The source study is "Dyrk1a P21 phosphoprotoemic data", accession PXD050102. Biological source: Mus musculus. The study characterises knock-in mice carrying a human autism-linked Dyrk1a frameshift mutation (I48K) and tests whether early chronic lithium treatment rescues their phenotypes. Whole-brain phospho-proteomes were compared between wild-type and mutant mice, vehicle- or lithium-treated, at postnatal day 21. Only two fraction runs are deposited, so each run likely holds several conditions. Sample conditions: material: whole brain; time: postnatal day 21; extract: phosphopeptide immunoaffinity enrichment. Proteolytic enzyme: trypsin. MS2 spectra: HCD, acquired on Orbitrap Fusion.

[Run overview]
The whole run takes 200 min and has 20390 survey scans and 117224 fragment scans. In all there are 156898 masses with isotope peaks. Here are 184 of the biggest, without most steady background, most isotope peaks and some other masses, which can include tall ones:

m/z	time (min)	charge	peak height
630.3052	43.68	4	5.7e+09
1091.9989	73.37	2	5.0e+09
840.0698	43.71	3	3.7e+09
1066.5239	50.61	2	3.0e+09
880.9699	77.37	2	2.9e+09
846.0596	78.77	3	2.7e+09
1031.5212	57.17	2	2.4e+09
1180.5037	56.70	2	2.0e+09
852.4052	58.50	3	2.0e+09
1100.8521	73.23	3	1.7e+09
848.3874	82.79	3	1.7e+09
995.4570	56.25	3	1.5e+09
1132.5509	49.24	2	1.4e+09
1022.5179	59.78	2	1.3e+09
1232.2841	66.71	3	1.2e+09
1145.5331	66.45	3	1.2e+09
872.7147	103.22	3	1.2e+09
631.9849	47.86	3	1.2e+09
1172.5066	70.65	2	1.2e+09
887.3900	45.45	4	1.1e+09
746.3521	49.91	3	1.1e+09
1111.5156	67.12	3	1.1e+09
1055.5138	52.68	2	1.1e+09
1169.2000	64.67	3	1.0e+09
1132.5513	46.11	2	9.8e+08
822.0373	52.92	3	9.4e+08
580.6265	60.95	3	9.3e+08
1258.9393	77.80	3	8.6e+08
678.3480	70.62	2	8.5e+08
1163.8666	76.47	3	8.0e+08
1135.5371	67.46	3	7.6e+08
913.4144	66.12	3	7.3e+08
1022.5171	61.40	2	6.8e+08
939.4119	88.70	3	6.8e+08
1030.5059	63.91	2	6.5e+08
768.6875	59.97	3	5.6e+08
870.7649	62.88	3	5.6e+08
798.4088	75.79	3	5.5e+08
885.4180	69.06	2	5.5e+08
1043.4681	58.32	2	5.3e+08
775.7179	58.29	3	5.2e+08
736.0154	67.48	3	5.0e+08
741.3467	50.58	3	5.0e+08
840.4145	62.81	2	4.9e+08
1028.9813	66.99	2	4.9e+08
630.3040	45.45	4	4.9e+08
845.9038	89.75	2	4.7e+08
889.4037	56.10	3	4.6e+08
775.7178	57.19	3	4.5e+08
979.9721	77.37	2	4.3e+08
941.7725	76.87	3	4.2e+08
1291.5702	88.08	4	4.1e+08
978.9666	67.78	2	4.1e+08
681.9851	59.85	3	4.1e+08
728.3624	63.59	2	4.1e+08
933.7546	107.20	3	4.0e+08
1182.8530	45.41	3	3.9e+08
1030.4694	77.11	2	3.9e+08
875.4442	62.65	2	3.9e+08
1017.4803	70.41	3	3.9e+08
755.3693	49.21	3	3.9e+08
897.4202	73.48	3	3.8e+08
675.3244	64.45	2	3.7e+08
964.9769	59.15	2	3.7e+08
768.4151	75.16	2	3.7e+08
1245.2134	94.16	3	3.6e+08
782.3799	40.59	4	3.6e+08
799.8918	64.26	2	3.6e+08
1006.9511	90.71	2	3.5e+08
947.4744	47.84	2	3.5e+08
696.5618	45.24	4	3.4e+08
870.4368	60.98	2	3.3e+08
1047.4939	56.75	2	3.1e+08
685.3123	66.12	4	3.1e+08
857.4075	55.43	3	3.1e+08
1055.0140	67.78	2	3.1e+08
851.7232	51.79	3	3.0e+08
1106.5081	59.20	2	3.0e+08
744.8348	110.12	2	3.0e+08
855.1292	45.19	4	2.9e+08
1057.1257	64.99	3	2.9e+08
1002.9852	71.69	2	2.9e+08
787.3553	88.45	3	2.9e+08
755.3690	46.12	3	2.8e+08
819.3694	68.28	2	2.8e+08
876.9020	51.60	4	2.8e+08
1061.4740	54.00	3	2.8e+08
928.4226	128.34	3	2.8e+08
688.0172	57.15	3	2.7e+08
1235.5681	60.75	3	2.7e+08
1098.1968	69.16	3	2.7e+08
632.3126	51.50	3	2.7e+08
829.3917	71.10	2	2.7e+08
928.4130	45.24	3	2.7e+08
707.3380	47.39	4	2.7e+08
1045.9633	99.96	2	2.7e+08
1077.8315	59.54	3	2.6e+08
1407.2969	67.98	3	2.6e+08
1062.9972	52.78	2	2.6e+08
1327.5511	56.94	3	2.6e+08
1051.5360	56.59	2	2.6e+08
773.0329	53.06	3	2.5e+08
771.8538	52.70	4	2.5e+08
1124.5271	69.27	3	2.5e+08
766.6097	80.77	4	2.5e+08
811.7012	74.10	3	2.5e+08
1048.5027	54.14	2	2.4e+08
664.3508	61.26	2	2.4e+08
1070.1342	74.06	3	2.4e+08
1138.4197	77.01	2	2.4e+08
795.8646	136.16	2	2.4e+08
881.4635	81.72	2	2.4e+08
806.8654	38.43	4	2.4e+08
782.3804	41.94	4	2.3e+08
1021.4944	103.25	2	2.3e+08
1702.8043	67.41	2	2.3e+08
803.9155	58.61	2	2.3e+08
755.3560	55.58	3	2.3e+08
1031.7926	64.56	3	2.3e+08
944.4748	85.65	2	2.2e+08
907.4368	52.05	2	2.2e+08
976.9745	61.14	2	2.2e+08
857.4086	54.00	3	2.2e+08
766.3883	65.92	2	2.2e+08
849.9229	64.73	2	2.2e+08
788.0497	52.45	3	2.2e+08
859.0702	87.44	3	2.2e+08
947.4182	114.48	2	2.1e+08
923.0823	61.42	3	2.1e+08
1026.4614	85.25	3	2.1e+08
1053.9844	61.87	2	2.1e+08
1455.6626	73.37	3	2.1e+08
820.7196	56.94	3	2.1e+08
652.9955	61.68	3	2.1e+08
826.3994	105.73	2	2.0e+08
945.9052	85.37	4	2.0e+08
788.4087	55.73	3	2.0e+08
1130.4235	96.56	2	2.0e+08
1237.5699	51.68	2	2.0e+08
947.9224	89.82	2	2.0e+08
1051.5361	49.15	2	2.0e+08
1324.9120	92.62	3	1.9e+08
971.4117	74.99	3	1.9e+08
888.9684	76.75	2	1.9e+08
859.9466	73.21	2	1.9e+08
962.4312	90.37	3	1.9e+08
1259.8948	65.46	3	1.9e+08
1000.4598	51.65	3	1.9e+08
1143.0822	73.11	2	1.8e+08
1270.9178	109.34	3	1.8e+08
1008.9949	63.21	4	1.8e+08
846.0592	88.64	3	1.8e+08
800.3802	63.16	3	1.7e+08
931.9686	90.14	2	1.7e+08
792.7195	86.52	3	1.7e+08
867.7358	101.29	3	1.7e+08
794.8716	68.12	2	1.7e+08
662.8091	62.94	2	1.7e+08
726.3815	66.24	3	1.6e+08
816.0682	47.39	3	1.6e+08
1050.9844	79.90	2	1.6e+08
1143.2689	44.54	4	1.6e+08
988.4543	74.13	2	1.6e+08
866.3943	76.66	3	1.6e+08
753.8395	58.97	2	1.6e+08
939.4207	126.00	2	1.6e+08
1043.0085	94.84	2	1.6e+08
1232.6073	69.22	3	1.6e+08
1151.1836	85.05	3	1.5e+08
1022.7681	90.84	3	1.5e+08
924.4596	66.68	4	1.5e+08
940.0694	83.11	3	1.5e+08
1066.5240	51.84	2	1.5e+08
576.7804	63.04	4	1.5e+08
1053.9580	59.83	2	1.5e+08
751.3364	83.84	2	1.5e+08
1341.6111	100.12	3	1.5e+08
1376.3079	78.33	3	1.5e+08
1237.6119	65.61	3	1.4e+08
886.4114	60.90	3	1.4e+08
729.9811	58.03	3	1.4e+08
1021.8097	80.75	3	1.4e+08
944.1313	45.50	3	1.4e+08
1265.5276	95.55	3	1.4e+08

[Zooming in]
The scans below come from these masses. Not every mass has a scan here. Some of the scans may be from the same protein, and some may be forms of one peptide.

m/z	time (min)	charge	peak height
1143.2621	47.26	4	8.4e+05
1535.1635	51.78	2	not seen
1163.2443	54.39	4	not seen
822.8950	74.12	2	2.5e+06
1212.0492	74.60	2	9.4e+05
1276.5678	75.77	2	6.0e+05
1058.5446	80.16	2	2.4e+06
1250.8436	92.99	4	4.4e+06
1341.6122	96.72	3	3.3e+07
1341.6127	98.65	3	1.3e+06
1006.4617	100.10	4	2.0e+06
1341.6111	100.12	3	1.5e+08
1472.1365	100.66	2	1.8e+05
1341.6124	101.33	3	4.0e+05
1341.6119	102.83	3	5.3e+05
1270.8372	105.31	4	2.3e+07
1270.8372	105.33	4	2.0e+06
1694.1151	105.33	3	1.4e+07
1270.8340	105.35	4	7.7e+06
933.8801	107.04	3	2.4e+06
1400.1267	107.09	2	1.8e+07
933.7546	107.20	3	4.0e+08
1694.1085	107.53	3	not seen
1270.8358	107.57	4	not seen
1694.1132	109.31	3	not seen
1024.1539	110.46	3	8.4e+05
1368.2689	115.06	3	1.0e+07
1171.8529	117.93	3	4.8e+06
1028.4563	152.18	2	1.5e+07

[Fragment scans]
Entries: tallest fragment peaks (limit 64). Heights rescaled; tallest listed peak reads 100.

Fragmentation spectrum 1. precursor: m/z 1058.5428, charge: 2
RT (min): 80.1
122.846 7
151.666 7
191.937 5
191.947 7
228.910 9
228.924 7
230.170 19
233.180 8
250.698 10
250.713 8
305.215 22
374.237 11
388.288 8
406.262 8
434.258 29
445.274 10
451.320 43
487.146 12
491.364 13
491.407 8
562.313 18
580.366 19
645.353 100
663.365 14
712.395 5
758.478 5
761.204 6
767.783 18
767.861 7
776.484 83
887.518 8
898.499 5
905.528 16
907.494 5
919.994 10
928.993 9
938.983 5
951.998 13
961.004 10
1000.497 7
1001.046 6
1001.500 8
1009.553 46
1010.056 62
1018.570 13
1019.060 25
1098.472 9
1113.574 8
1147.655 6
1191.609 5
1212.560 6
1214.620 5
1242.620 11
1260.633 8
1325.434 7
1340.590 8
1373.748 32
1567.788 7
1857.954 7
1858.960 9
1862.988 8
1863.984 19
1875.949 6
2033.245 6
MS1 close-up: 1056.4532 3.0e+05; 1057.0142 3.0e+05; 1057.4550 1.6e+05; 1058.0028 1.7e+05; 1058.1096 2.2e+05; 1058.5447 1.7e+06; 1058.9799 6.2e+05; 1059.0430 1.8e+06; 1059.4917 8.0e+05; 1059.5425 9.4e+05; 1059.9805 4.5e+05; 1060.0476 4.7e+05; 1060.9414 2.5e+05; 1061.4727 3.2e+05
Candidate: [TMTpro]-EQT[Phospho]PEELEPVEK[TMTpro] (99%)
Fragment ions:
m/z 645.353: b3-H3PO4
m/z 776.484: y4
m/z 1010.056: parent-H3PO4^2+i
m/z 1009.553: parent-H3PO4^2
m/z 451.320: y1
m/z 1373.748: y9
m/z 434.258: b1
m/z 305.215: intact tag
m/z 580.366: y2
m/z 562.313: b2
m/z 905.528: y5
m/z 1242.620: b8-H3PO4
m/z 1098.472: b6
m/z 1113.574: b7-H3PO4
m/z 406.262: a1
m/z 887.518: y5-H2O
m/z 1340.590: b8
m/z 1567.788: b11-H3PO4
m/z 1000.497: b6-H3PO4
m/z 1147.655: y7
m/z 758.478: y4-H2O

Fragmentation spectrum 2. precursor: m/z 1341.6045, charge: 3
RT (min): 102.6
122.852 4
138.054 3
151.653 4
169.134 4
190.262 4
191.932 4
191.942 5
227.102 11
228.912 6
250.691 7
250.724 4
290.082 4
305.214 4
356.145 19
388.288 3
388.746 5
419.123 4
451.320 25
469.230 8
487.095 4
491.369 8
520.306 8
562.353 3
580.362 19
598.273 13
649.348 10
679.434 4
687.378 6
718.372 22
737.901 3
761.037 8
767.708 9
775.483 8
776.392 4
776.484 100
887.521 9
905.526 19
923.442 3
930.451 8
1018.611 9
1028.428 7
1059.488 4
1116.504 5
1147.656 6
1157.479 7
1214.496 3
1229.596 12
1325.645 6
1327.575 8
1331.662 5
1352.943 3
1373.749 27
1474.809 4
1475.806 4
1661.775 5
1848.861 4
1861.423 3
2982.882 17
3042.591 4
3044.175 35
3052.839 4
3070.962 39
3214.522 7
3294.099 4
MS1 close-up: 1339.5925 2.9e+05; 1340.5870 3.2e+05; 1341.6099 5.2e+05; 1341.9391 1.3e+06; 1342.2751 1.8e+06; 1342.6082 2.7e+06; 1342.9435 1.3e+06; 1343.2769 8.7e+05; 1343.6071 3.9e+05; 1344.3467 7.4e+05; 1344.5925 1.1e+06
Relative to scan 1, the neutral mass is about 1906.72 Da heavier. The peaks in common include scan 1's y1, y2, y4, y5, y7 and y9.
Candidate: [TMTpro]-GSAES[Phospho]PDEGITTTEGEGEC[Carbamidomethyl]EQTPEELEPVEK[TMTpro] (99%)
Fragment ions:
m/z 776.484: y4
m/z 1373.749: y9
m/z 451.320: y1
m/z 718.372: b5-H3PO4
m/z 356.145: int PEE
m/z 905.526: y5
m/z 580.362: y2
m/z 598.273: int PEELE
m/z 1229.596: b10-H3PO4
m/z 227.102: int PE
m/z 649.348: b4
m/z 887.521: y5-H2O
m/z 1018.611: y6
m/z 1327.575: b10
m/z 520.306: b3
m/z 930.451: b7-H3PO4
m/z 469.230: int PEEL
m/z 1157.479: b8
m/z 1028.428: b7
m/z 1147.656: y7
m/z 687.378: y9^2
m/z 388.746: y4^2
m/z 1116.504: b9-H3PO4
m/z 1661.775: b14-H3PO4
m/z 419.123: int EC[Carbamidomethyl]E
m/z 305.214: intact tag
m/z 679.434: y3
m/z 1475.806: y10+i
m/z 290.082: int EC[Carbamidomethyl]
m/z 1474.809: y10
m/z 1059.488: b8-H3PO4
m/z 737.901: y10^2
m/z 562.353: y2-H2O
m/z 1214.496: b9

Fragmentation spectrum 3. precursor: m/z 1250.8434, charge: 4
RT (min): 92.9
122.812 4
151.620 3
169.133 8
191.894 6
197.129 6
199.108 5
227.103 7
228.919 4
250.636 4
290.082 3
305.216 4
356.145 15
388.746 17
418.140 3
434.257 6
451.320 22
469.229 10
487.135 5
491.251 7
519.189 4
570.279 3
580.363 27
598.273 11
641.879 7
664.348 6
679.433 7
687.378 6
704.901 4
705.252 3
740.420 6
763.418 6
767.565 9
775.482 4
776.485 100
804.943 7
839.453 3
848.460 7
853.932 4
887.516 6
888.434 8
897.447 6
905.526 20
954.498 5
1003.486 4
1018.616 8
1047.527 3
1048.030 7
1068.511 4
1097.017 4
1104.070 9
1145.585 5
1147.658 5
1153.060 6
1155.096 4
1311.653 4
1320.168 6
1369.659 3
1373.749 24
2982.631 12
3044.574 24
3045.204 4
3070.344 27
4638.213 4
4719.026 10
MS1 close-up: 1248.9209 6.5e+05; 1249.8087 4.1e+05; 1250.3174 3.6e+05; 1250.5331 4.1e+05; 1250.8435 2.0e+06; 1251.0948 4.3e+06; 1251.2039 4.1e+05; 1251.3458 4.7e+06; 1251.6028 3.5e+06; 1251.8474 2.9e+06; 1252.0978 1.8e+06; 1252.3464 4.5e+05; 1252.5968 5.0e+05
Relative to scan 2, this peptide measures about 977.55 Da heavier. Recurring here: scan 2's y3, y4, y4^2, y5, y6, y7, y9 and y9^2.
Candidate: [TMTpro]-ETEVSK[TMTpro]GS[Phospho]AESPDEGITTTEGEGEC[Carbamidomethyl]EQTPEELEPVEK[TMTpro] (90%) / [TMTpro]-ETEVS[Phospho]K[TMTpro]GSAESPDEGITTTEGEGEC[Carbamidomethyl]EQTPEELEPVEK[TMTpro] (5%)
Positional isomers that this scan does not fully resolve.
Fragment ions (top candidate):
m/z 776.485: y4
m/z 580.363: y2
m/z 1373.749: y9
m/z 451.320: y1
m/z 905.526: y5
m/z 388.746: y4^2
m/z 356.145: int PEE
m/z 598.273: int PEELE
m/z 469.229: int PEEL
m/z 1104.070: b16-H3PO4^2
m/z 1018.616: y6
m/z 888.434: b11-H2O^2
m/z 169.133: int PV-CO
m/z 1048.030: b15-H3PO4^2+i
m/z 227.103: int PE
m/z 679.433: y3
m/z 641.879: b6^2
m/z 804.943: b10-H3PO4^2
m/z 848.460: b11-H3PO4^2
m/z 1153.060: b16^2
m/z 687.378: y9^2
m/z 740.420: b9-H3PO4^2
m/z 887.516: y5-H2O
m/z 434.257: b1
m/z 763.418: b4
m/z 197.129: int PV
m/z 1320.168: b20-H3PO4^2
m/z 897.447: b11^2
m/z 664.348: b3
m/z 1147.658: y7
m/z 199.108: int TP
m/z 954.498: b13-H3PO4^2
m/z 853.932: b10^2
m/z 704.901: b8-H3PO4^2
m/z 519.189: int C[Carbamidomethyl]EQT
m/z 305.216: intact tag
m/z 1003.486: b13^2
m/z 418.140: int C[Carbamidomethyl]EQ
m/z 290.082: int EC[Carbamidomethyl]
m/z 1047.527: b15-H3PO4^2

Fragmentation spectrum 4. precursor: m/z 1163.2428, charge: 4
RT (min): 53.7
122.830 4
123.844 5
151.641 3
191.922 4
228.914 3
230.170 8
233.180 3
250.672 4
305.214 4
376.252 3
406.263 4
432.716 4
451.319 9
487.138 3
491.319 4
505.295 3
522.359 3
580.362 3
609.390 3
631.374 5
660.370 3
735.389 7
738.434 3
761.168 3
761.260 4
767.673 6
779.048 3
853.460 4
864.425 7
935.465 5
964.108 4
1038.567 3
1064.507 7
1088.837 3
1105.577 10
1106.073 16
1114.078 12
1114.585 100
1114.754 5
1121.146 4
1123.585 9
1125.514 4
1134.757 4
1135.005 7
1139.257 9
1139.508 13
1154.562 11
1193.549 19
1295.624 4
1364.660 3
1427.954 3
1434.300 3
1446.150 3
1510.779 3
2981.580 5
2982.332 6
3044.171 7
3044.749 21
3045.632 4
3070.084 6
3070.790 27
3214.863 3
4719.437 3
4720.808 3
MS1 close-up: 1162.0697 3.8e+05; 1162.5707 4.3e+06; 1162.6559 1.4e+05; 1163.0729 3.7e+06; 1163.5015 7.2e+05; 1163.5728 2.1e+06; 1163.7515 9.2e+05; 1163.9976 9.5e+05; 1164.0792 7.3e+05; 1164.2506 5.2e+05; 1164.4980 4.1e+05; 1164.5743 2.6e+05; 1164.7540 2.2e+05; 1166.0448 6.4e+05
Candidate: [TMTpro]-AETEEAEEPEEDGEDNAS[Phospho]GSASK[TMTpro]HS[Phospho]PTEDDESAK[TMTpro] (25%) / [TMTpro]-AETEEAEEPEEDGEDNASGSAS[Phospho]K[TMTpro]HS[Phospho]PTEDDESAK[TMTpro] (25%) / [TMTpro]-AETEEAEEPEEDGEDNASGS[Phospho]ASK[TMTpro]HS[Phospho]PTEDDESAK[TMTpro] (25%) / something else (25%)
Positional isomers that this scan does not fully resolve.
Fragment ions (top candidate):
m/z 1193.549: b8
m/z 451.319: y1
m/z 1064.507: b7
m/z 735.389: b4
m/z 864.425: b5
m/z 935.465: b6
m/z 305.214: intact tag
m/z 1295.624: y9
m/z 853.460: y5
m/z 505.295: b2
m/z 738.434: y4
m/z 609.390: y3
m/z 1364.660: y10-H3PO4
m/z 376.252: b1
m/z 522.359: y2

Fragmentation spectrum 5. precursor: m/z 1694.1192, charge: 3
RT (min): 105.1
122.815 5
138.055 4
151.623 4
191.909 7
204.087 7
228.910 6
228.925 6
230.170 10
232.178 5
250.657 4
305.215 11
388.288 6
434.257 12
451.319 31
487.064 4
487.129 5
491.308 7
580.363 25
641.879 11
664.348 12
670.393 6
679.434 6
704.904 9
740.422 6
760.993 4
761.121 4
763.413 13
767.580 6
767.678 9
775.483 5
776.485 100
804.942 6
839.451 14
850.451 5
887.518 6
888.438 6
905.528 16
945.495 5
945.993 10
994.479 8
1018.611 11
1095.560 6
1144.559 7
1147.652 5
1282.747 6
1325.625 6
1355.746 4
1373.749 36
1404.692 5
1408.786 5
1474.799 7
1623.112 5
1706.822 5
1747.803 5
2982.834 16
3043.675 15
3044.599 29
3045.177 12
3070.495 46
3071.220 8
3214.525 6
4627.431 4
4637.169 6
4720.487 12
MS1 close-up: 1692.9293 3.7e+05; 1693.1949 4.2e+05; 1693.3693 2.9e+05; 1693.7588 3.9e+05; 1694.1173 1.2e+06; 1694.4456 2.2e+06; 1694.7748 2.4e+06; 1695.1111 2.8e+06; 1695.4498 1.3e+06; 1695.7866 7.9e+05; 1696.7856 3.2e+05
Against scan 3, the neutral mass is about 79.99 Da heavier. The peaks in common include scan 3's y1, y2, y3, y4, y5, y6, y7 and y9.
Candidate: [TMTpro]-ETEVSK[TMTpro]GS[Phospho]AES[Phospho]PDEGITTTEGEGEC[Carbamidomethyl]EQTPEELEPVEK[TMTpro] (99%)
Fragment ions:
m/z 776.485: y4
m/z 1373.749: y9
m/z 451.319: y1
m/z 580.363: y2
m/z 905.528: y5
m/z 763.413: b4
m/z 664.348: b3
m/z 434.257: b1
m/z 641.879: b6^2
m/z 305.215: intact tag
m/z 1018.611: y6
m/z 704.904: b8-H3PO4^2
m/z 994.479: b13-H3PO4^2
m/z 1474.799: y10
m/z 670.393: b7^2
m/z 887.518: y5-H2O
m/z 1282.747: b6
m/z 888.438: b11-H3PO4^2
m/z 679.434: y3
m/z 740.422: b9-H3PO4^2
m/z 804.942: b10-H3PO4^2
m/z 1408.786: b8-H3PO4
m/z 1147.652: y7
m/z 850.451: b5
m/z 1355.746: y9-H2O

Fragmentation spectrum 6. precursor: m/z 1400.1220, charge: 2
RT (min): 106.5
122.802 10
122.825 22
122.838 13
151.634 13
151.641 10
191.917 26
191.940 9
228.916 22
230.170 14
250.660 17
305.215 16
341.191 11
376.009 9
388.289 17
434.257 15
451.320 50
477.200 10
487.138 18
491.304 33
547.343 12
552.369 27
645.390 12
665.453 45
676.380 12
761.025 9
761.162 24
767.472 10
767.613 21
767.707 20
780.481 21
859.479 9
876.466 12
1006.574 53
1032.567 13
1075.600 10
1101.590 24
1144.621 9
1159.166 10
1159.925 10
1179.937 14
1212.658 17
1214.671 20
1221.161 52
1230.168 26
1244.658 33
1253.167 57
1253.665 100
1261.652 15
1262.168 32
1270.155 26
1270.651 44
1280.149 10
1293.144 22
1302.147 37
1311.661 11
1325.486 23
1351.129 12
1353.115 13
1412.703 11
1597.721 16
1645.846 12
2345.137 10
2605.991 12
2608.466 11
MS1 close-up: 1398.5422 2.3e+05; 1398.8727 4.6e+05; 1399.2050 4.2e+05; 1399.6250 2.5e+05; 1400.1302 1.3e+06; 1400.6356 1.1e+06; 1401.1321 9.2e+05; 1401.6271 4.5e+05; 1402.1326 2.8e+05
Candidate: [TMTpro]-ELEAERS[Phospho]LM[Oxidation]S[Phospho]S[Phospho]PEDLTK[TMTpro] (95%)
Fragment ions:
m/z 1006.574: y6
m/z 451.320: y1
m/z 665.453: y3
m/z 552.369: y2
m/z 1101.590: b7-H3PO4
m/z 780.481: y4
m/z 1214.671: b8-H3PO4
m/z 305.215: intact tag
m/z 434.257: b1
m/z 1032.567: b6
m/z 876.466: b5
m/z 1351.129: parent-H3PO4^2
m/z 676.380: b3
m/z 547.343: b2
m/z 1075.600: y7-H3PO4

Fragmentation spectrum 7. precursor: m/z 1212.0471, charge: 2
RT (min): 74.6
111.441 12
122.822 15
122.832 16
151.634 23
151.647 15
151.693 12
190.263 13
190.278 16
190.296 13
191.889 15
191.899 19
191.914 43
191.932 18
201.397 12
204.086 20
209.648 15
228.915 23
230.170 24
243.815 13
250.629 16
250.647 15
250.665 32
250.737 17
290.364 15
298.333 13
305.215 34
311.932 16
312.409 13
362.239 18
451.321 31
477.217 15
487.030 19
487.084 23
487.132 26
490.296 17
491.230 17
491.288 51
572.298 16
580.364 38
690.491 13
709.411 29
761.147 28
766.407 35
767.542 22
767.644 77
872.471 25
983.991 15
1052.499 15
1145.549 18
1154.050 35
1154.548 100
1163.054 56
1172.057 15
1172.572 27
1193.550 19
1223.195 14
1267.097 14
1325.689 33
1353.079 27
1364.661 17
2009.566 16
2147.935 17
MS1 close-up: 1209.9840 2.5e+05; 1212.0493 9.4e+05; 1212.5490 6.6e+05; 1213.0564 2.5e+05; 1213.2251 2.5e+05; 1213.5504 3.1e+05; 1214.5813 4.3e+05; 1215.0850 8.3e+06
Candidate: [TMTpro]-GAGFEES[Phospho]SETGDYEEK[TMTpro] (70%) / [TMTpro]-GAGFEESS[Phospho]ETGDYEEK[TMTpro] (25%)
Positional isomers that this scan does not fully resolve.
Fragment ions (top candidate):
m/z 1163.054: parent-H3PO4^2
m/z 580.364: y2
m/z 766.407: b5
m/z 305.215: intact tag
m/z 451.321: y1
m/z 709.411: y3
m/z 872.471: y4
m/z 362.239: b1
m/z 490.296: b3

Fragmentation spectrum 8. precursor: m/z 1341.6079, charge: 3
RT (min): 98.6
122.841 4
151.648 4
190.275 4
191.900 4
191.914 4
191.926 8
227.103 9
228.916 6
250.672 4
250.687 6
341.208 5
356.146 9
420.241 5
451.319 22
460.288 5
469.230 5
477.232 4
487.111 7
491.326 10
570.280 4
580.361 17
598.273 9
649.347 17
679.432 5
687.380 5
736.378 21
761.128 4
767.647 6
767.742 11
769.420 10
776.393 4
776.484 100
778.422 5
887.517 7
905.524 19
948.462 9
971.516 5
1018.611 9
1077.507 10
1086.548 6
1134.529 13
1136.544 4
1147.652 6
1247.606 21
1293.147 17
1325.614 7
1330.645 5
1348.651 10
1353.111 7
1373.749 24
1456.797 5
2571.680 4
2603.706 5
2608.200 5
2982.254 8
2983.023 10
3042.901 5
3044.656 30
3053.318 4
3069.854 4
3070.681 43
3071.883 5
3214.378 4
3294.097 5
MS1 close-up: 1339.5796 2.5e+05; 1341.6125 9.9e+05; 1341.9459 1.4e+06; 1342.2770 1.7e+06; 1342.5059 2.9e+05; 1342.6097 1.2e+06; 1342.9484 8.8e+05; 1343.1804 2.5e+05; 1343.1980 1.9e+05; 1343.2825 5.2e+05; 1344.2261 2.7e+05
Same precursor as scan 2, but 4 min earlier. A modification may sit on another residue here, which would move the fragments between the two sites. Recurring here: scan 2's y2, y3, y4, y5, y6, y7, y9 and y9^2.
Candidate: [TMTpro]-GSAESPDEGITTTEGEGEC[Carbamidomethyl]EQT[Phospho]PEELEPVEK[TMTpro] (90%) / [TMTpro]-GSAESPDEGITTT[Phospho]EGEGEC[Carbamidomethyl]EQTPEELEPVEK[TMTpro] (5%)
Positional isomers that this scan does not fully resolve.
Fragment ions (top candidate):
m/z 776.484: y4
m/z 1373.749: y9
m/z 451.319: y1
m/z 736.378: b5
m/z 1247.606: b10
m/z 905.524: y5
m/z 580.361: y2
m/z 649.347: b4
m/z 1134.529: b9
m/z 1077.507: b8
m/z 1348.651: b11
m/z 598.273: int PEELE
m/z 948.462: b7
m/z 227.103: int PE
m/z 356.146: int PEE
m/z 1018.611: y6
m/z 887.517: y5-H2O
m/z 1147.652: y7
m/z 469.230: int PEEL
m/z 687.380: y9^2
m/z 1330.645: b11-H2O
m/z 1456.797: y10-H3PO4
m/z 679.432: y3

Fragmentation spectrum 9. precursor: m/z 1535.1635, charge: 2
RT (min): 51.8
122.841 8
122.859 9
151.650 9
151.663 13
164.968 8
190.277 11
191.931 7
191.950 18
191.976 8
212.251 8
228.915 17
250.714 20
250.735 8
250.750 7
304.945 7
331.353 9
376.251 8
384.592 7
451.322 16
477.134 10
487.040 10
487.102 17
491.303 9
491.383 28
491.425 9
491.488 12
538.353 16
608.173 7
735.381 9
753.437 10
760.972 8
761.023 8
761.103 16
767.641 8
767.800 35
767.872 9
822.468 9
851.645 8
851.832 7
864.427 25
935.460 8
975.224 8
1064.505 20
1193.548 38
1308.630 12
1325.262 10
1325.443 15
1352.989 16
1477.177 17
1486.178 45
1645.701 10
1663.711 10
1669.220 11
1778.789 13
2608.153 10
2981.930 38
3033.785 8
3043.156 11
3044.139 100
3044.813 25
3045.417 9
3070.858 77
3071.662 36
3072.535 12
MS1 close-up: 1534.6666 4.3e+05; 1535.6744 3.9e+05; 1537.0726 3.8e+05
Candidate: [TMTpro]-AETEEAEEPEEDGEDNAS[Phospho]GSASK[TMTpro] (95%) / [TMTpro]-AETEEAEEPEEDGEDNASGS[Phospho]ASK[TMTpro] (5%)
Positional isomers that this scan does not fully resolve.
Fragment ions (top candidate):
m/z 1486.178: parent-H3PO4^2
m/z 1193.548: b8
m/z 864.427: b5
m/z 1064.505: b7
m/z 538.353: y2
m/z 451.322: y1
m/z 1778.789: y15-H3PO4
m/z 1308.630: y11-H3PO4
m/z 1645.701: b12-H2O
m/z 753.437: y5
m/z 1663.711: b12
m/z 735.381: b4
m/z 822.468: y6-H3PO4
m/z 935.460: b6
m/z 376.251: b1

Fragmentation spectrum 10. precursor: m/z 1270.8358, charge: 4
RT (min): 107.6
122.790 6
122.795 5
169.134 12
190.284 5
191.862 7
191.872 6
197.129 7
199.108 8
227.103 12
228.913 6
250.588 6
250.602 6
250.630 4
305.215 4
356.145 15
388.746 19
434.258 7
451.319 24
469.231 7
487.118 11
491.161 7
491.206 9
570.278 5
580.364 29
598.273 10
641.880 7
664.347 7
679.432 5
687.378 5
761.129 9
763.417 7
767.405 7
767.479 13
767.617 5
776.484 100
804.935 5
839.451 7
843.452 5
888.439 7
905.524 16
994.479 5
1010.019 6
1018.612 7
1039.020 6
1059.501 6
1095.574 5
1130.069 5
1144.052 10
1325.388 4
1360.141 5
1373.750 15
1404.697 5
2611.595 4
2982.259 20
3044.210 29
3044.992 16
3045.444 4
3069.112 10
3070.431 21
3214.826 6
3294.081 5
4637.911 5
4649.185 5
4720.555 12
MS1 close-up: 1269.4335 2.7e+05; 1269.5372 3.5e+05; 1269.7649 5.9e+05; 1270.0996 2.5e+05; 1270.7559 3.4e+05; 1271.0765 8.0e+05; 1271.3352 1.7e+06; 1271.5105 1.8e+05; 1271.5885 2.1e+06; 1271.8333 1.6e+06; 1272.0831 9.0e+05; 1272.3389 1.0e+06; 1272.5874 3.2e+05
The same neutral mass as scan 5, in a different charge state, but 2 min later. Shared peaks include that scan's b6^2, y1, y2, y3, y4, y5, y6 and y9.
Candidate: [TMTpro]-ETEVSK[TMTpro]GS[Phospho]AES[Phospho]PDEGITTTEGEGEC[Carbamidomethyl]EQTPEELEPVEK[TMTpro] (85%) / [TMTpro]-ETEVS[Phospho]K[TMTpro]GSAES[Phospho]PDEGITTTEGEGEC[Carbamidomethyl]EQTPEELEPVEK[TMTpro] (5%)
Positional isomers that this scan does not fully resolve.
Fragment ions (top candidate):
m/z 776.484: y4
m/z 580.364: y2
m/z 451.319: y1
m/z 388.746: y4^2
m/z 905.524: y5
m/z 356.145: int PEE
m/z 1373.750: y9
m/z 169.134: int PV-CO
m/z 227.103: int PE
m/z 598.273: int PEELE
m/z 1144.052: b16-H3PO4^2
m/z 199.108: int TP
m/z 763.417: b4
m/z 664.347: b3
m/z 888.439: b11-H3PO4^2
m/z 197.129: int PV
m/z 469.231: int PEEL
m/z 434.258: b1
m/z 641.880: b6^2
m/z 1018.612: y6
m/z 687.378: y9^2
m/z 1360.141: b20-H3PO4^2
m/z 804.935: b10-H3PO4^2
m/z 994.479: b13-H3PO4^2
m/z 679.432: y3
m/z 305.215: intact tag

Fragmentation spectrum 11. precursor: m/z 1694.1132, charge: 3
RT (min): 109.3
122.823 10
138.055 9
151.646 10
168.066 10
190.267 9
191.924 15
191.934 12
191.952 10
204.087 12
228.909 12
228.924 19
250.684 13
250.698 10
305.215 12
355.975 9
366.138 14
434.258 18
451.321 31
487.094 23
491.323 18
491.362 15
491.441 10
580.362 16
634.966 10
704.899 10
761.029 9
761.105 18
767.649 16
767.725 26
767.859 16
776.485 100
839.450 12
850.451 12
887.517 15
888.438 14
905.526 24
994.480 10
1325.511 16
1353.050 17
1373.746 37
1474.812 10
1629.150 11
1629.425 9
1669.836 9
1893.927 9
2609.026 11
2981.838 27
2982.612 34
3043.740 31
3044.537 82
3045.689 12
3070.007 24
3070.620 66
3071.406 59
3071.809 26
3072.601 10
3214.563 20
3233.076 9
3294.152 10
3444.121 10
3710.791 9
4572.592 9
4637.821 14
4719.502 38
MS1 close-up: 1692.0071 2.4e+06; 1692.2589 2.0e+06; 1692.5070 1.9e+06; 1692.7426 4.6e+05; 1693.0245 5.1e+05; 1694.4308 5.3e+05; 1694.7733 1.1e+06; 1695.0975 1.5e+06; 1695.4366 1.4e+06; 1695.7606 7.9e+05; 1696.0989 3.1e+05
The same neutral mass as scan 10, at another charge, but 2 min later. The peaks in common include scan 10's b1, y1, y2, y4, y5 and y9.
Candidate: [TMTpro]-ETEVSK[TMTpro]GS[Phospho]AES[Phospho]PDEGITTTEGEGEC[Carbamidomethyl]EQTPEELEPVEK[TMTpro] (80%) / [TMTpro]-ETEVS[Phospho]K[TMTpro]GSAES[Phospho]PDEGITTTEGEGEC[Carbamidomethyl]EQTPEELEPVEK[TMTpro] (5%) / something else (15%)
Positional isomers that this scan does not fully resolve.
Fragment ions (top candidate):
m/z 776.485: y4
m/z 1373.746: y9
m/z 451.321: y1
m/z 905.526: y5
m/z 434.258: b1
m/z 580.362: y2
m/z 887.517: y5-H2O
m/z 888.438: b11-H3PO4^2
m/z 305.215: intact tag
m/z 850.451: b5
m/z 994.480: b13-H3PO4^2
m/z 704.899: b8-H3PO4^2
m/z 1474.812: y10

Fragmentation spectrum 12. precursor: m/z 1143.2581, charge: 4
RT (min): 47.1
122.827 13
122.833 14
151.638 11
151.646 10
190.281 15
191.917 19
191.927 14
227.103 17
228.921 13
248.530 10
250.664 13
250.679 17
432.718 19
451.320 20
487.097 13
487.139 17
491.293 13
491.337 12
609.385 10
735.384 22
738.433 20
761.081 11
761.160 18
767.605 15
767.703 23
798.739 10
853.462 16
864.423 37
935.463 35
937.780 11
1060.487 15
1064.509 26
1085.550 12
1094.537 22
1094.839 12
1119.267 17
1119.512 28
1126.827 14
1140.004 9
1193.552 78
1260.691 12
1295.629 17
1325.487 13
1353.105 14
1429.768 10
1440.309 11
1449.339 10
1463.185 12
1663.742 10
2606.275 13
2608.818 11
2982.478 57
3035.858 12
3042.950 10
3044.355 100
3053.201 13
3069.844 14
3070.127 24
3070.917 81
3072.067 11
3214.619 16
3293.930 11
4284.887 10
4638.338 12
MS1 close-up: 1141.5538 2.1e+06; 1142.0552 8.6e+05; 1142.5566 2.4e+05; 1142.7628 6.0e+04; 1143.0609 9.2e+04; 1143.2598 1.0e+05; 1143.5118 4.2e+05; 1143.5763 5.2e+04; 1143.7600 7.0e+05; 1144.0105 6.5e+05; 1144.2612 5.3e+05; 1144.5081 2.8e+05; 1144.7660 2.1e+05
Compared with scan 9, the neutral mass is about 1500.69 Da heavier. Shared peaks include scan 9's b4, b5, b6, b7, b8 and y1.
Candidate: [TMTpro]-AETEEAEEPEEDGEDNASGSASK[TMTpro]HS[Phospho]PTEDDESAK[TMTpro] (65%) / [TMTpro]-AETEEAEEPEEDGEDNAS[Phospho]GSASK[TMTpro]HSPTEDDESAK[TMTpro] (10%) / [TMTpro]-AETEEAEEPEEDGEDNASGSAS[Phospho]K[TMTpro]HSPTEDDESAK[TMTpro] (10%) / [TMTpro]-AETEEAEEPEEDGEDNASGS[Phospho]ASK[TMTpro]HSPTEDDESAK[TMTpro] (5%)
Positional isomers that this scan does not fully resolve.
Fragment ions (top candidate):
m/z 1193.552: b8
m/z 864.423: b5
m/z 935.463: b6
m/z 1064.509: b7
m/z 735.384: b4
m/z 451.320: y1
m/z 738.433: y4
m/z 1295.629: y9
m/z 853.462: y5
m/z 609.385: y3

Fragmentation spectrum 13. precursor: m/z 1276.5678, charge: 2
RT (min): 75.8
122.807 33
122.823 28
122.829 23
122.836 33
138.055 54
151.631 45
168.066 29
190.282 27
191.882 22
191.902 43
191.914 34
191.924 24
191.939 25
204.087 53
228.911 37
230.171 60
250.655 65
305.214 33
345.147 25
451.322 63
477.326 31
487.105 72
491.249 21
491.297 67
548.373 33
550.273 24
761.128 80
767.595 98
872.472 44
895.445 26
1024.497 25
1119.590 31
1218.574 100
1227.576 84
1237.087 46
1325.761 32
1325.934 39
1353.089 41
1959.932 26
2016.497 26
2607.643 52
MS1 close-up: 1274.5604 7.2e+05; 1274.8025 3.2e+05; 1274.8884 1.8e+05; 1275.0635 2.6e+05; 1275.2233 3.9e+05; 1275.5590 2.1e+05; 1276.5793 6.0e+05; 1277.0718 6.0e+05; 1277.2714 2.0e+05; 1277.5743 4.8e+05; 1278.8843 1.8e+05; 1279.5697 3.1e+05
Candidate: [TMTpro]-EGAGFEES[Phospho]SETGDYEEK[TMTpro] (35%) / [TMTpro]-EGAGFEESS[Phospho]ETGDYEEK[TMTpro] (20%) / [TMTpro]-EGAGFEESSET[Phospho]GDYEEK[TMTpro] (20%) / something else (25%)
Positional isomers that this scan does not fully resolve.
Fragment ions (top candidate):
m/z 1227.576: parent-H3PO4^2
m/z 451.322: y1
m/z 872.472: y4
m/z 305.214: intact tag
m/z 895.445: b6
m/z 1024.497: b7

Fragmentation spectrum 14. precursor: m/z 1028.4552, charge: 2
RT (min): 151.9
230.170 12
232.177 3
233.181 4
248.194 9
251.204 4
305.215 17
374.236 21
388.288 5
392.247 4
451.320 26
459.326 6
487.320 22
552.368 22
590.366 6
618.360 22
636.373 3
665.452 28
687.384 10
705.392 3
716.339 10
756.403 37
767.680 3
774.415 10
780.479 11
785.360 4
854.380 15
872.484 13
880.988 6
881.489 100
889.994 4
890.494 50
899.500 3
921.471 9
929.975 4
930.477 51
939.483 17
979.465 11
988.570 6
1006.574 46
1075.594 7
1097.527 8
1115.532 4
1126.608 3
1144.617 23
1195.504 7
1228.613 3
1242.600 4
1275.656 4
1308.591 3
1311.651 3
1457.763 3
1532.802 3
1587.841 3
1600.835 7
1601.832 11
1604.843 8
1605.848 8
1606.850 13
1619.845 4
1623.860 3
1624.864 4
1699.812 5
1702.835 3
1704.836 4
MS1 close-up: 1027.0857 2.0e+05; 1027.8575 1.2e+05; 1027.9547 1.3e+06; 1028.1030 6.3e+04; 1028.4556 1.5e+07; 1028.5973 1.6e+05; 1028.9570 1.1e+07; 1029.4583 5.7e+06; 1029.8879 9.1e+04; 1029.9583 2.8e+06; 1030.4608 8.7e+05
Against scan 6, this peptide measures about 743.33 Da lighter. Recurring here: scan 6's y1, y2, y3, y4 and y6.
Candidate: [TMTpro]-S[Phospho]LMS[Phospho]S[Phospho]PEDLTK[TMTpro] (95%)
Fragment ions:
m/z 1006.574: y6
m/z 665.452: y3
m/z 451.320: y1
m/z 487.320: b2-H3PO4
m/z 618.360: b3-H3PO4
m/z 552.368: y2
m/z 305.215: intact tag
m/z 979.465: parent-H3PO4^2
m/z 780.479: y4
m/z 716.339: b3
m/z 1075.594: y7-H3PO4
m/z 988.570: y6-H2O
m/z 785.360: b4-H3PO4
m/z 1242.600: y8-H3PO4

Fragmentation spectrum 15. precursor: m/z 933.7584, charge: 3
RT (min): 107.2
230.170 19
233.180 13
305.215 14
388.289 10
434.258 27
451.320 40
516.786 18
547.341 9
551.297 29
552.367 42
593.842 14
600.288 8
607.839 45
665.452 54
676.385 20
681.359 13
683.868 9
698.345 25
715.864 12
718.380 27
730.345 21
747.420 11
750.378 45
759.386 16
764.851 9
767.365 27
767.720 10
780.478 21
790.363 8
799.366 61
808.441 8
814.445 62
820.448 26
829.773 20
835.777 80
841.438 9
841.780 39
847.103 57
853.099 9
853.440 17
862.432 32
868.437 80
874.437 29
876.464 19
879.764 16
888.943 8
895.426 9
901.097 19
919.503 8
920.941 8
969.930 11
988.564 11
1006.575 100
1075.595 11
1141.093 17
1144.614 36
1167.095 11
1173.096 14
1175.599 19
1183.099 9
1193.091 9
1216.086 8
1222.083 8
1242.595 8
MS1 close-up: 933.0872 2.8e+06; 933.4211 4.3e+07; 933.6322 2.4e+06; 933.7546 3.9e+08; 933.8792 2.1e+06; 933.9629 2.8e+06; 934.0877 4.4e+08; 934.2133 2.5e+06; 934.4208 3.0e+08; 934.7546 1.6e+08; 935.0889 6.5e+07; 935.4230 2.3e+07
Same neutral mass as scan 6, at another charge. The peaks in common include that scan's b2, b3, b5, y1, y2, y3, y4 and y6.
Candidate: [TMTpro]-ELEAERS[Phospho]LM[Oxidation]S[Phospho]S[Phospho]PEDLTK[TMTpro] (99%)
Fragment ions:
m/z 1006.575: y6
m/z 665.452: y3
m/z 607.839: b8-H3PO4^2
m/z 552.367: y2
m/z 451.320: y1
m/z 551.297: b7-H3PO4^2
m/z 434.258: b1
m/z 780.478: y4
m/z 730.345: b9^2
m/z 676.385: b3
m/z 876.464: b5
m/z 901.097: parent-H3PO4^3
m/z 516.786: b6^2
m/z 305.215: intact tag
m/z 681.359: b9-H3PO4^2
m/z 747.420: b4
m/z 1075.595: y7-H3PO4
m/z 988.564: y6-H2O
m/z 547.341: b2
m/z 764.851: b10-H3PO4^2
m/z 600.288: b7^2
m/z 1242.595: y8-H3PO4

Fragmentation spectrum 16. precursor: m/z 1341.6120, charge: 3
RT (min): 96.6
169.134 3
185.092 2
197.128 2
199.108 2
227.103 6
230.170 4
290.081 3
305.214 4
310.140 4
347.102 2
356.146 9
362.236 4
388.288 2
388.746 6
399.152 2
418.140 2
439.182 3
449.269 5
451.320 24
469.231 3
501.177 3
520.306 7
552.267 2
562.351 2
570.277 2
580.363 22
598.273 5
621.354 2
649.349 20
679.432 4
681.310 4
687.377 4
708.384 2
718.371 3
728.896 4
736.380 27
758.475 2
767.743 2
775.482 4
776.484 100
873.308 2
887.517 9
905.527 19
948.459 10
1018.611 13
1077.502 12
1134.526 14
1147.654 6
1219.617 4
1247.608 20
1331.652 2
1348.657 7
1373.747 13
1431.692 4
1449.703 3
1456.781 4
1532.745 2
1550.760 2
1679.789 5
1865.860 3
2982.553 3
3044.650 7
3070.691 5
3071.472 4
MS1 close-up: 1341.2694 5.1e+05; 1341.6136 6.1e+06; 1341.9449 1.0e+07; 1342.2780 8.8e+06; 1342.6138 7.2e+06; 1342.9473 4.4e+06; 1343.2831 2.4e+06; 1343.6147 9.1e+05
The same precursor as scan 8, but 2 min earlier. The peaks in common include that scan's y2, y3, y4, y5, y6, y7, y9 and y9^2.
Candidate: [TMTpro]-GSAESPDEGITTTEGEGEC[Carbamidomethyl]EQT[Phospho]PEELEPVEK[TMTpro] (99%)
Fragment ions:
m/z 776.484: y4
m/z 736.380: b5
m/z 451.320: y1
m/z 580.363: y2
m/z 649.349: b4
m/z 1247.608: b10
m/z 905.527: y5
m/z 1134.526: b9
m/z 1018.611: y6
m/z 1373.747: y9
m/z 1077.502: b8
m/z 948.459: b7
m/z 887.517: y5-H2O
m/z 356.146: int PEE
m/z 1348.657: b11
m/z 520.306: b3
m/z 1147.654: y7
m/z 227.103: int PE
m/z 388.746: y4^2
m/z 598.273: int PEELE
m/z 449.269: b2
m/z 1679.789: b14
m/z 305.214: intact tag
m/z 679.432: y3
m/z 1456.781: y10-H3PO4
m/z 687.377: y9^2
m/z 1431.692: b12-H2O
m/z 728.896: y10-H3PO4^2
m/z 1219.617: a10
m/z 362.236: b1
m/z 469.231: int PEEL
m/z 1449.703: b12
m/z 290.081: int EC[Carbamidomethyl]
m/z 718.371: b5-H2O
m/z 1865.860: b16
m/z 169.134: int PV-CO
m/z 418.140: int C[Carbamidomethyl]EQ
m/z 1550.760: b13
m/z 562.351: y2-H2O
m/z 185.092: int SP
m/z 758.475: y4-H2O
m/z 399.152: int PDEG
m/z 199.108: int PE-CO
m/z 708.384: a5
m/z 197.128: int PV
m/z 347.102: int GEC[Carbamidomethyl]
m/z 621.354: a4
m/z 1532.745: b13-H2O

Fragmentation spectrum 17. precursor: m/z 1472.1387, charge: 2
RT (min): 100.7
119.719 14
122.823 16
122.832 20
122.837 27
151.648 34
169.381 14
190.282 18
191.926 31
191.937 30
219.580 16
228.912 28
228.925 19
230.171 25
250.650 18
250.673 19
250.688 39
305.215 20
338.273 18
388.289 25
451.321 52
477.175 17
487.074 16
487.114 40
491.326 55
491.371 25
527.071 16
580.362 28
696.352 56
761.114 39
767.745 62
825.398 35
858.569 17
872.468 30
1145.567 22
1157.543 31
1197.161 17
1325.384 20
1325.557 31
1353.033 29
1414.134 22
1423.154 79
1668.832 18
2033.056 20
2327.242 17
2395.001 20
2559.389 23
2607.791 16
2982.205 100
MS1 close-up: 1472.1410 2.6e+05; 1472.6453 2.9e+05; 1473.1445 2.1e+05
Candidate: [TMTpro]-FEDEGAGFEES[Phospho]SETGDYEEK[TMTpro] (50%) / [TMTpro]-FEDEGAGFEESS[Phospho]ETGDYEEK[TMTpro] (40%)
Positional isomers that this scan does not fully resolve.
Fragment ions (top candidate):
m/z 1423.154: parent-H3PO4^2
m/z 696.352: b3
m/z 451.321: y1
m/z 825.398: b4
m/z 1157.543: b8
m/z 872.468: y4
m/z 580.362: y2
m/z 1145.567: y7
m/z 305.215: intact tag

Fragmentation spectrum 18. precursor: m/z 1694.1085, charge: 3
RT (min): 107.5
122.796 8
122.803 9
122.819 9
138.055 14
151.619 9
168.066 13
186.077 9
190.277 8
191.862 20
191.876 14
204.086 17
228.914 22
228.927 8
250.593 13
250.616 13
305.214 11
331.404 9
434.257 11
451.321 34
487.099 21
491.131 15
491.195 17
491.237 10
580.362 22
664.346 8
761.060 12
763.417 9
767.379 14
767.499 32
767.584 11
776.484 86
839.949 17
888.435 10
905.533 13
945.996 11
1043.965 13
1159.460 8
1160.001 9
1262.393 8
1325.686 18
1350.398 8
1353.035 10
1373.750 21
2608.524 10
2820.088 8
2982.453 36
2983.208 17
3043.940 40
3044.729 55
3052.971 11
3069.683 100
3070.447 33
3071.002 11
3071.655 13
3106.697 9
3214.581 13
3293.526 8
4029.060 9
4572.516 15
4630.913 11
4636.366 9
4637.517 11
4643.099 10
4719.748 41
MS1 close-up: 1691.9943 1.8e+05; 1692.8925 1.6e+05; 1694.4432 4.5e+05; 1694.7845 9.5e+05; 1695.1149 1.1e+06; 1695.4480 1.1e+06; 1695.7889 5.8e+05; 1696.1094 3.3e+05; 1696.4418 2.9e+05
Candidate: [TMTpro]-ETEVS[Phospho]K[TMTpro]GSAES[Phospho]PDEGITTTEGEGEC[Carbamidomethyl]EQTPEELEPVEK[TMTpro] (35%) / [TMTpro]-ETEVSK[TMTpro]GS[Phospho]AES[Phospho]PDEGITTTEGEGEC[Carbamidomethyl]EQTPEELEPVEK[TMTpro] (20%) / [TMTpro]-ETEVS[Phospho]K[TMTpro]GS[Phospho]AESPDEGITTTEGEGEC[Carbamidomethyl]EQTPEELEPVEK[TMTpro] (10%) / [TMTpro]-ETEVSK[TMTpro]GSAES[Phospho]PDEGITTTEGEGEC[Carbamidomethyl]EQT[Phospho]PEELEPVEK[TMTpro] (10%) / something else (25%)
Positional isomers that this scan does not fully resolve.
Fragment ions (top candidate):
m/z 776.484: y4
m/z 451.321: y1
m/z 580.362: y2
m/z 1373.750: y9
m/z 905.533: y5
m/z 434.257: b1
m/z 305.214: intact tag
m/z 888.435: b11-H3PO4^2
m/z 763.417: b4
m/z 664.346: b3

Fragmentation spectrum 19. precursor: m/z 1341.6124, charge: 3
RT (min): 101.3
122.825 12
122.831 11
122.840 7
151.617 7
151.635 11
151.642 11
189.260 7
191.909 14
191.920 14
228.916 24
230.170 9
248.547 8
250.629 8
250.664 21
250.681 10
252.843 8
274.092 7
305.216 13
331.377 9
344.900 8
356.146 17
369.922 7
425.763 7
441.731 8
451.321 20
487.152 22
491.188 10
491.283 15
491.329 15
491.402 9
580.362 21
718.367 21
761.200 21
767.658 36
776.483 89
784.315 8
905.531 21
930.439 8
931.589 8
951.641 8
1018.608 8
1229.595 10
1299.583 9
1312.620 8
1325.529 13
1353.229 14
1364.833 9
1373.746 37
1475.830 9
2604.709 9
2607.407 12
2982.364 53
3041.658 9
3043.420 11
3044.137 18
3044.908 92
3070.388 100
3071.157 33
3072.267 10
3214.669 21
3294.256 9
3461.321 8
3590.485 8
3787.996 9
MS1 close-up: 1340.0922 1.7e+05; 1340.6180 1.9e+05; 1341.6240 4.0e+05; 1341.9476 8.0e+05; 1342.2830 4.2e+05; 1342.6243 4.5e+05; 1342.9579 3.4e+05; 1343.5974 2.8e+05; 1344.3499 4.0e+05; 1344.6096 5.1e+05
The same precursor as scan 16, but 5 min later. A modification may sit on another residue here, which would move the fragments between the two sites. Recurring here: scan 16's y1, y2, y4, y5, y6 and y9.
Candidate: [TMTpro]-GSAES[Phospho]PDEGITTTEGEGEC[Carbamidomethyl]EQTPEELEPVEK[TMTpro] (85%) / something else (15%)
Fragment ions:
m/z 776.483: y4
m/z 1373.746: y9
m/z 580.362: y2
m/z 718.367: b5-H3PO4
m/z 905.531: y5
m/z 451.321: y1
m/z 356.146: int PEE
m/z 305.216: intact tag
m/z 1229.595: b10-H3PO4
m/z 1018.608: y6
m/z 930.439: b7-H3PO4

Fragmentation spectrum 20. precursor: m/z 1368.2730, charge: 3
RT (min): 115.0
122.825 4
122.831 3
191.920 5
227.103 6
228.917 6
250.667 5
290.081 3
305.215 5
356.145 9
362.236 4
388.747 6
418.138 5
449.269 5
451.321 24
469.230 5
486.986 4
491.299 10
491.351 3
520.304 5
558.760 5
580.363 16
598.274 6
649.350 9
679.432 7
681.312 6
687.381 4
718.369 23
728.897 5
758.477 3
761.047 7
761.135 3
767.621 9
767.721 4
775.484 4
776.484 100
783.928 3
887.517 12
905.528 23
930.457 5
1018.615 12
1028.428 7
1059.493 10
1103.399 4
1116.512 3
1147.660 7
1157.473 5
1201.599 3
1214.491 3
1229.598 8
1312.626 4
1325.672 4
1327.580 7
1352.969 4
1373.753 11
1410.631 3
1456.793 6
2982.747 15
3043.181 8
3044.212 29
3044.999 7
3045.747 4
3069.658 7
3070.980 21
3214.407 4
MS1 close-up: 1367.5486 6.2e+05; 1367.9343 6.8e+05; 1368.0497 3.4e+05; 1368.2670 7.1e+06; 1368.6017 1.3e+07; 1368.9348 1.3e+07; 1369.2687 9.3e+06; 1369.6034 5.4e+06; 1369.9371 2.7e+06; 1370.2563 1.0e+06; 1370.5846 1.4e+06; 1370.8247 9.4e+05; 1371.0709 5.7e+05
Relative to scan 19, the neutral mass is about 79.98 Da heavier. The peaks in common include scan 19's y1, y2, y4, y5, y6 and y9.
Candidate: [TMTpro]-GSAES[Phospho]PDEGITTTEGEGEC[Carbamidomethyl]EQT[Phospho]PEELEPVEK[TMTpro] (95%)
Fragment ions:
m/z 776.484: y4
m/z 451.321: y1
m/z 718.369: b5-H3PO4
m/z 905.528: y5
m/z 580.363: y2
m/z 887.517: y5-H2O
m/z 1018.615: y6
m/z 1373.753: y9
m/z 1059.493: b8-H3PO4
m/z 356.145: int PEE
m/z 649.350: b4
m/z 1229.598: b10-H3PO4
m/z 1327.580: b10
m/z 1028.428: b7
m/z 1147.660: y7
m/z 679.432: y3
m/z 1456.793: y10-H3PO4
m/z 598.274: int PEELE
m/z 227.103: int PE
m/z 388.747: y4^2
m/z 449.269: b2
m/z 305.215: intact tag
m/z 418.138: int C[Carbamidomethyl]EQ
m/z 520.304: b3
m/z 728.897: y10-H3PO4^2
m/z 930.457: b7-H3PO4
m/z 469.230: int PEEL
m/z 1157.473: b8
m/z 362.236: b1
m/z 687.381: y9^2
m/z 758.477: y4-H2O
m/z 1116.512: b9-H3PO4
m/z 290.081: int EC[Carbamidomethyl]
m/z 1214.491: b9

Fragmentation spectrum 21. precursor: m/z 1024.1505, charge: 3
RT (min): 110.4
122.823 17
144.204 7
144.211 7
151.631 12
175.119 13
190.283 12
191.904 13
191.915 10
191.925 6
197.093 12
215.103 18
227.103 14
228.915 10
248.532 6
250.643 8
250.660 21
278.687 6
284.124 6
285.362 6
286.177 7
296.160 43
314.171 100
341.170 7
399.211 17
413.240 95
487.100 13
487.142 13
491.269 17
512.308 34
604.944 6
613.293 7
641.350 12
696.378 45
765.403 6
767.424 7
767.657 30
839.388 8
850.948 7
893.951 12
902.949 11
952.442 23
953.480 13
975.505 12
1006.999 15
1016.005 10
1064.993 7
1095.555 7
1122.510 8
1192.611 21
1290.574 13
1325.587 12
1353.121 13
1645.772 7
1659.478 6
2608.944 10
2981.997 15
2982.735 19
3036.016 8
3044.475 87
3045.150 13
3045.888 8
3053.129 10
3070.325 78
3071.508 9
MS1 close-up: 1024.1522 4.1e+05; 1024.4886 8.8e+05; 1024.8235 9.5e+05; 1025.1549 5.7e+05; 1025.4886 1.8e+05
Candidate: [Acetyl]-ATVVVEATEPEPSGSIGNPAASTS[Phospho]PSLSHR (95%)
Fragment ions:
m/z 314.171: b3
m/z 413.240: b4
m/z 696.378: y6
m/z 296.160: b3-H2O
m/z 512.308: b5
m/z 1192.611: y12-H3PO4
m/z 215.103: b2
m/z 399.211: y3
m/z 227.103: int EP
m/z 953.480: y9-H3PO4
m/z 1290.574: y12
m/z 175.119: y1
m/z 197.093: b2-H2O
m/z 641.350: b6
m/z 902.949: y19-H3PO4^2
m/z 1016.005: y21-H3PO4^2
m/z 286.177: a3
m/z 1064.993: y21^2
m/z 1095.555: y11-H3PO4
m/z 765.403: y7-H3PO4

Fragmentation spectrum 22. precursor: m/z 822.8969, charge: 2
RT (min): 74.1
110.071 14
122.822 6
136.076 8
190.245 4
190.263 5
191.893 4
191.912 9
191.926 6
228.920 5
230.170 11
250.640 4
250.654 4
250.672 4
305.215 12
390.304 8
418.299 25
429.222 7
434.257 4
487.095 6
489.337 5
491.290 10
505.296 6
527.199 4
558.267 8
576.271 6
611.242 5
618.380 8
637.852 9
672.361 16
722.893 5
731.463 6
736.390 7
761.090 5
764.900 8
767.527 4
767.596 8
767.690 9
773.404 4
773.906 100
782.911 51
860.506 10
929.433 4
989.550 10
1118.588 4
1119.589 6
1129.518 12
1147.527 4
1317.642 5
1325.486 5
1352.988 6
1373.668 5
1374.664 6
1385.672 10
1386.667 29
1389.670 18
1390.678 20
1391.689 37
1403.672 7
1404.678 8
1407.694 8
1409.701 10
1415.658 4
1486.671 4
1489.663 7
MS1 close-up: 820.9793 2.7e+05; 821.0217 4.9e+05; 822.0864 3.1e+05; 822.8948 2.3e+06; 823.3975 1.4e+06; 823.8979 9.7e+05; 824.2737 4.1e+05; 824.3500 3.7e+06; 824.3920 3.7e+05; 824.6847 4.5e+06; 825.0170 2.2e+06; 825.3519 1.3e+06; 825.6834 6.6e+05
Candidate: [TMTpro]-IAELEEERS[Phospho]QG (99%)
Fragment ions:
m/z 773.906: parent-H3PO4^2
m/z 418.299: b1
m/z 672.361: b9-H3PO4^2
m/z 305.215: intact tag
m/z 1129.518: y10-H3PO4
m/z 860.506: b5
m/z 989.550: b6
m/z 637.852: b8^2
m/z 390.304: a1
m/z 618.380: b3
m/z 558.267: y5-H3PO4
m/z 429.222: y4-H3PO4
m/z 736.390: b10-H3PO4^2
m/z 731.463: b4
m/z 1119.589: b7+i
m/z 489.337: b2
m/z 1118.588: b7
m/z 527.199: y4
m/z 929.433: y8-H3PO4

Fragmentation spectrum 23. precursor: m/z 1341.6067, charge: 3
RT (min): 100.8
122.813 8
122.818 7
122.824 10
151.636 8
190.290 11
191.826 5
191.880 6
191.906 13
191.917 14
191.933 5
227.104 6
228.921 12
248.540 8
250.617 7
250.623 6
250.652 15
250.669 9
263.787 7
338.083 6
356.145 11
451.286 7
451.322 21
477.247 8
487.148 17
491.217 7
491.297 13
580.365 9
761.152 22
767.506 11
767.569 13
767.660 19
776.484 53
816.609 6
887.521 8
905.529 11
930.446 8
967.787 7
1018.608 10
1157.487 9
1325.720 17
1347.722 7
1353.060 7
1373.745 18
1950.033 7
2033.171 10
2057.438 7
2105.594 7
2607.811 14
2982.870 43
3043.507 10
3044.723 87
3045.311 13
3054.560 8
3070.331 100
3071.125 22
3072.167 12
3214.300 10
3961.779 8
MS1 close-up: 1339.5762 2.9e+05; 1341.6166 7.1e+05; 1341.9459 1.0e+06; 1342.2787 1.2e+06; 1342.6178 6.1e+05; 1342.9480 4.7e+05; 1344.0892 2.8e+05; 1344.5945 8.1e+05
The same precursor as scan 8, but 2 min later. A modification may sit on another residue here, which would move the fragments between the two sites. Shared peaks include that scan's y1, y2, y4, y5, y6 and y9.
Candidate: [TMTpro]-GSAES[Phospho]PDEGITTTEGEGEC[Carbamidomethyl]EQTPEELEPVEK[TMTpro] (85%) / something else (15%)
Fragment ions:
m/z 776.484: y4
m/z 451.322: y1
m/z 1373.745: y9
m/z 905.529: y5
m/z 1018.608: y6
m/z 1157.487: b8
m/z 580.365: y2
m/z 887.521: y5-H2O
m/z 930.446: b7-H3PO4

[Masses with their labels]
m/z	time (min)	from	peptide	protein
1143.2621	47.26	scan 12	[TMTpro]-AETEEAEEPEEDGEDNASGSASK[TMTpro]HS[Phospho]PTEDDESAK[TMTpro] (site uncertain)	Map1b
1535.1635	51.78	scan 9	[TMTpro]-AETEEAEEPEEDGEDNAS[Phospho]GSASK[TMTpro] (site uncertain)	Map1b
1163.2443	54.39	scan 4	[TMTpro]-AETEEAEEPEEDGEDNAS[Phospho]GSASK[TMTpro]HS[Phospho]PTEDDESAK[TMTpro] (only a guess)	Map1b, if the peptide is right
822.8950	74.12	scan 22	[TMTpro]-IAELEEERS[Phospho]QG	Map1b
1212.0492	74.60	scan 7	[TMTpro]-GAGFEES[Phospho]SETGDYEEK[TMTpro] (site uncertain)	Map1b
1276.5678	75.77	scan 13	[TMTpro]-EGAGFEES[Phospho]SETGDYEEK[TMTpro] (only a guess)	Map1b, if the peptide is right
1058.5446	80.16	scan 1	[TMTpro]-EQT[Phospho]PEELEPVEK[TMTpro]	Map1b
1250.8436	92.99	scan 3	[TMTpro]-ETEVSK[TMTpro]GS[Phospho]AESPDEGITTTEGEGEC[Carbamidomethyl]EQTPEELEPVEK[TMTpro] (site uncertain)	Map1b
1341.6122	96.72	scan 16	[TMTpro]-GSAESPDEGITTTEGEGEC[Carbamidomethyl]EQT[Phospho]PEELEPVEK[TMTpro]	Map1b
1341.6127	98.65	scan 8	[TMTpro]-GSAESPDEGITTTEGEGEC[Carbamidomethyl]EQT[Phospho]PEELEPVEK[TMTpro] (site uncertain)	Map1b
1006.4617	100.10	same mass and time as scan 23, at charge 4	[TMTpro]-GSAES[Phospho]PDEGITTTEGEGEC[Carbamidomethyl]EQTPEELEPVEK[TMTpro]	Map1b
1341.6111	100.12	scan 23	[TMTpro]-GSAES[Phospho]PDEGITTTEGEGEC[Carbamidomethyl]EQTPEELEPVEK[TMTpro]	Map1b
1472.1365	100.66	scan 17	[TMTpro]-FEDEGAGFEES[Phospho]SETGDYEEK[TMTpro] (site uncertain)	Map1b
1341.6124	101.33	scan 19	[TMTpro]-GSAES[Phospho]PDEGITTTEGEGEC[Carbamidomethyl]EQTPEELEPVEK[TMTpro]	Map1b
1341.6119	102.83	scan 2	[TMTpro]-GSAES[Phospho]PDEGITTTEGEGEC[Carbamidomethyl]EQTPEELEPVEK[TMTpro]	Map1b
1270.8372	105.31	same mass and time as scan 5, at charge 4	[TMTpro]-ETEVSK[TMTpro]GS[Phospho]AES[Phospho]PDEGITTTEGEGEC[Carbamidomethyl]EQTPEELEPVEK[TMTpro]	Map1b
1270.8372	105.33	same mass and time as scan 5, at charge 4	[TMTpro]-ETEVSK[TMTpro]GS[Phospho]AES[Phospho]PDEGITTTEGEGEC[Carbamidomethyl]EQTPEELEPVEK[TMTpro]	Map1b
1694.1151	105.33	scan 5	[TMTpro]-ETEVSK[TMTpro]GS[Phospho]AES[Phospho]PDEGITTTEGEGEC[Carbamidomethyl]EQTPEELEPVEK[TMTpro]	Map1b
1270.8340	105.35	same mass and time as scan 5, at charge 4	[TMTpro]-ETEVSK[TMTpro]GS[Phospho]AES[Phospho]PDEGITTTEGEGEC[Carbamidomethyl]EQTPEELEPVEK[TMTpro]	Map1b
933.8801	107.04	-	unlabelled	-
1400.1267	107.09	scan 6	[TMTpro]-ELEAERS[Phospho]LM[Oxidation]S[Phospho]S[Phospho]PEDLTK[TMTpro]	Map1b
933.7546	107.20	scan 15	[TMTpro]-ELEAERS[Phospho]LM[Oxidation]S[Phospho]S[Phospho]PEDLTK[TMTpro]	Map1b
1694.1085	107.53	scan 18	[TMTpro]-ETEVS[Phospho]K[TMTpro]GSAES[Phospho]PDEGITTTEGEGEC[Carbamidomethyl]EQTPEELEPVEK[TMTpro] (only a guess)	Map1b, if the peptide is right
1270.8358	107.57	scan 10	[TMTpro]-ETEVSK[TMTpro]GS[Phospho]AES[Phospho]PDEGITTTEGEGEC[Carbamidomethyl]EQTPEELEPVEK[TMTpro] (site uncertain)	Map1b
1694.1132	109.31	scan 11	[TMTpro]-ETEVSK[TMTpro]GS[Phospho]AES[Phospho]PDEGITTTEGEGEC[Carbamidomethyl]EQTPEELEPVEK[TMTpro] (site uncertain)	Map1b
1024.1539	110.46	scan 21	[Acetyl]-ATVVVEATEPEPSGSIGNPAASTS[Phospho]PSLSHR	Map1b
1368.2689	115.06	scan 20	[TMTpro]-GSAES[Phospho]PDEGITTTEGEGEC[Carbamidomethyl]EQT[Phospho]PEELEPVEK[TMTpro]	Map1b
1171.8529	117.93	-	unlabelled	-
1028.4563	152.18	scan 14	[TMTpro]-S[Phospho]LMS[Phospho]S[Phospho]PEDLTK[TMTpro]	Map1b

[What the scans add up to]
- Scans 1, 2, 3, 5, 6, 7, 8, 9, 10, 11, 12, 14, 15, 16, 17, 19, 20, 21, 22 and 23: 11 peptides of Microtubule-associated protein 1B (Map1b, P14873). These scans cover residues 2-31, 328-338, 819-835, 878-914 and 923-976 of its 2464 residues. Scans 4, 13 and 18 may belong here too.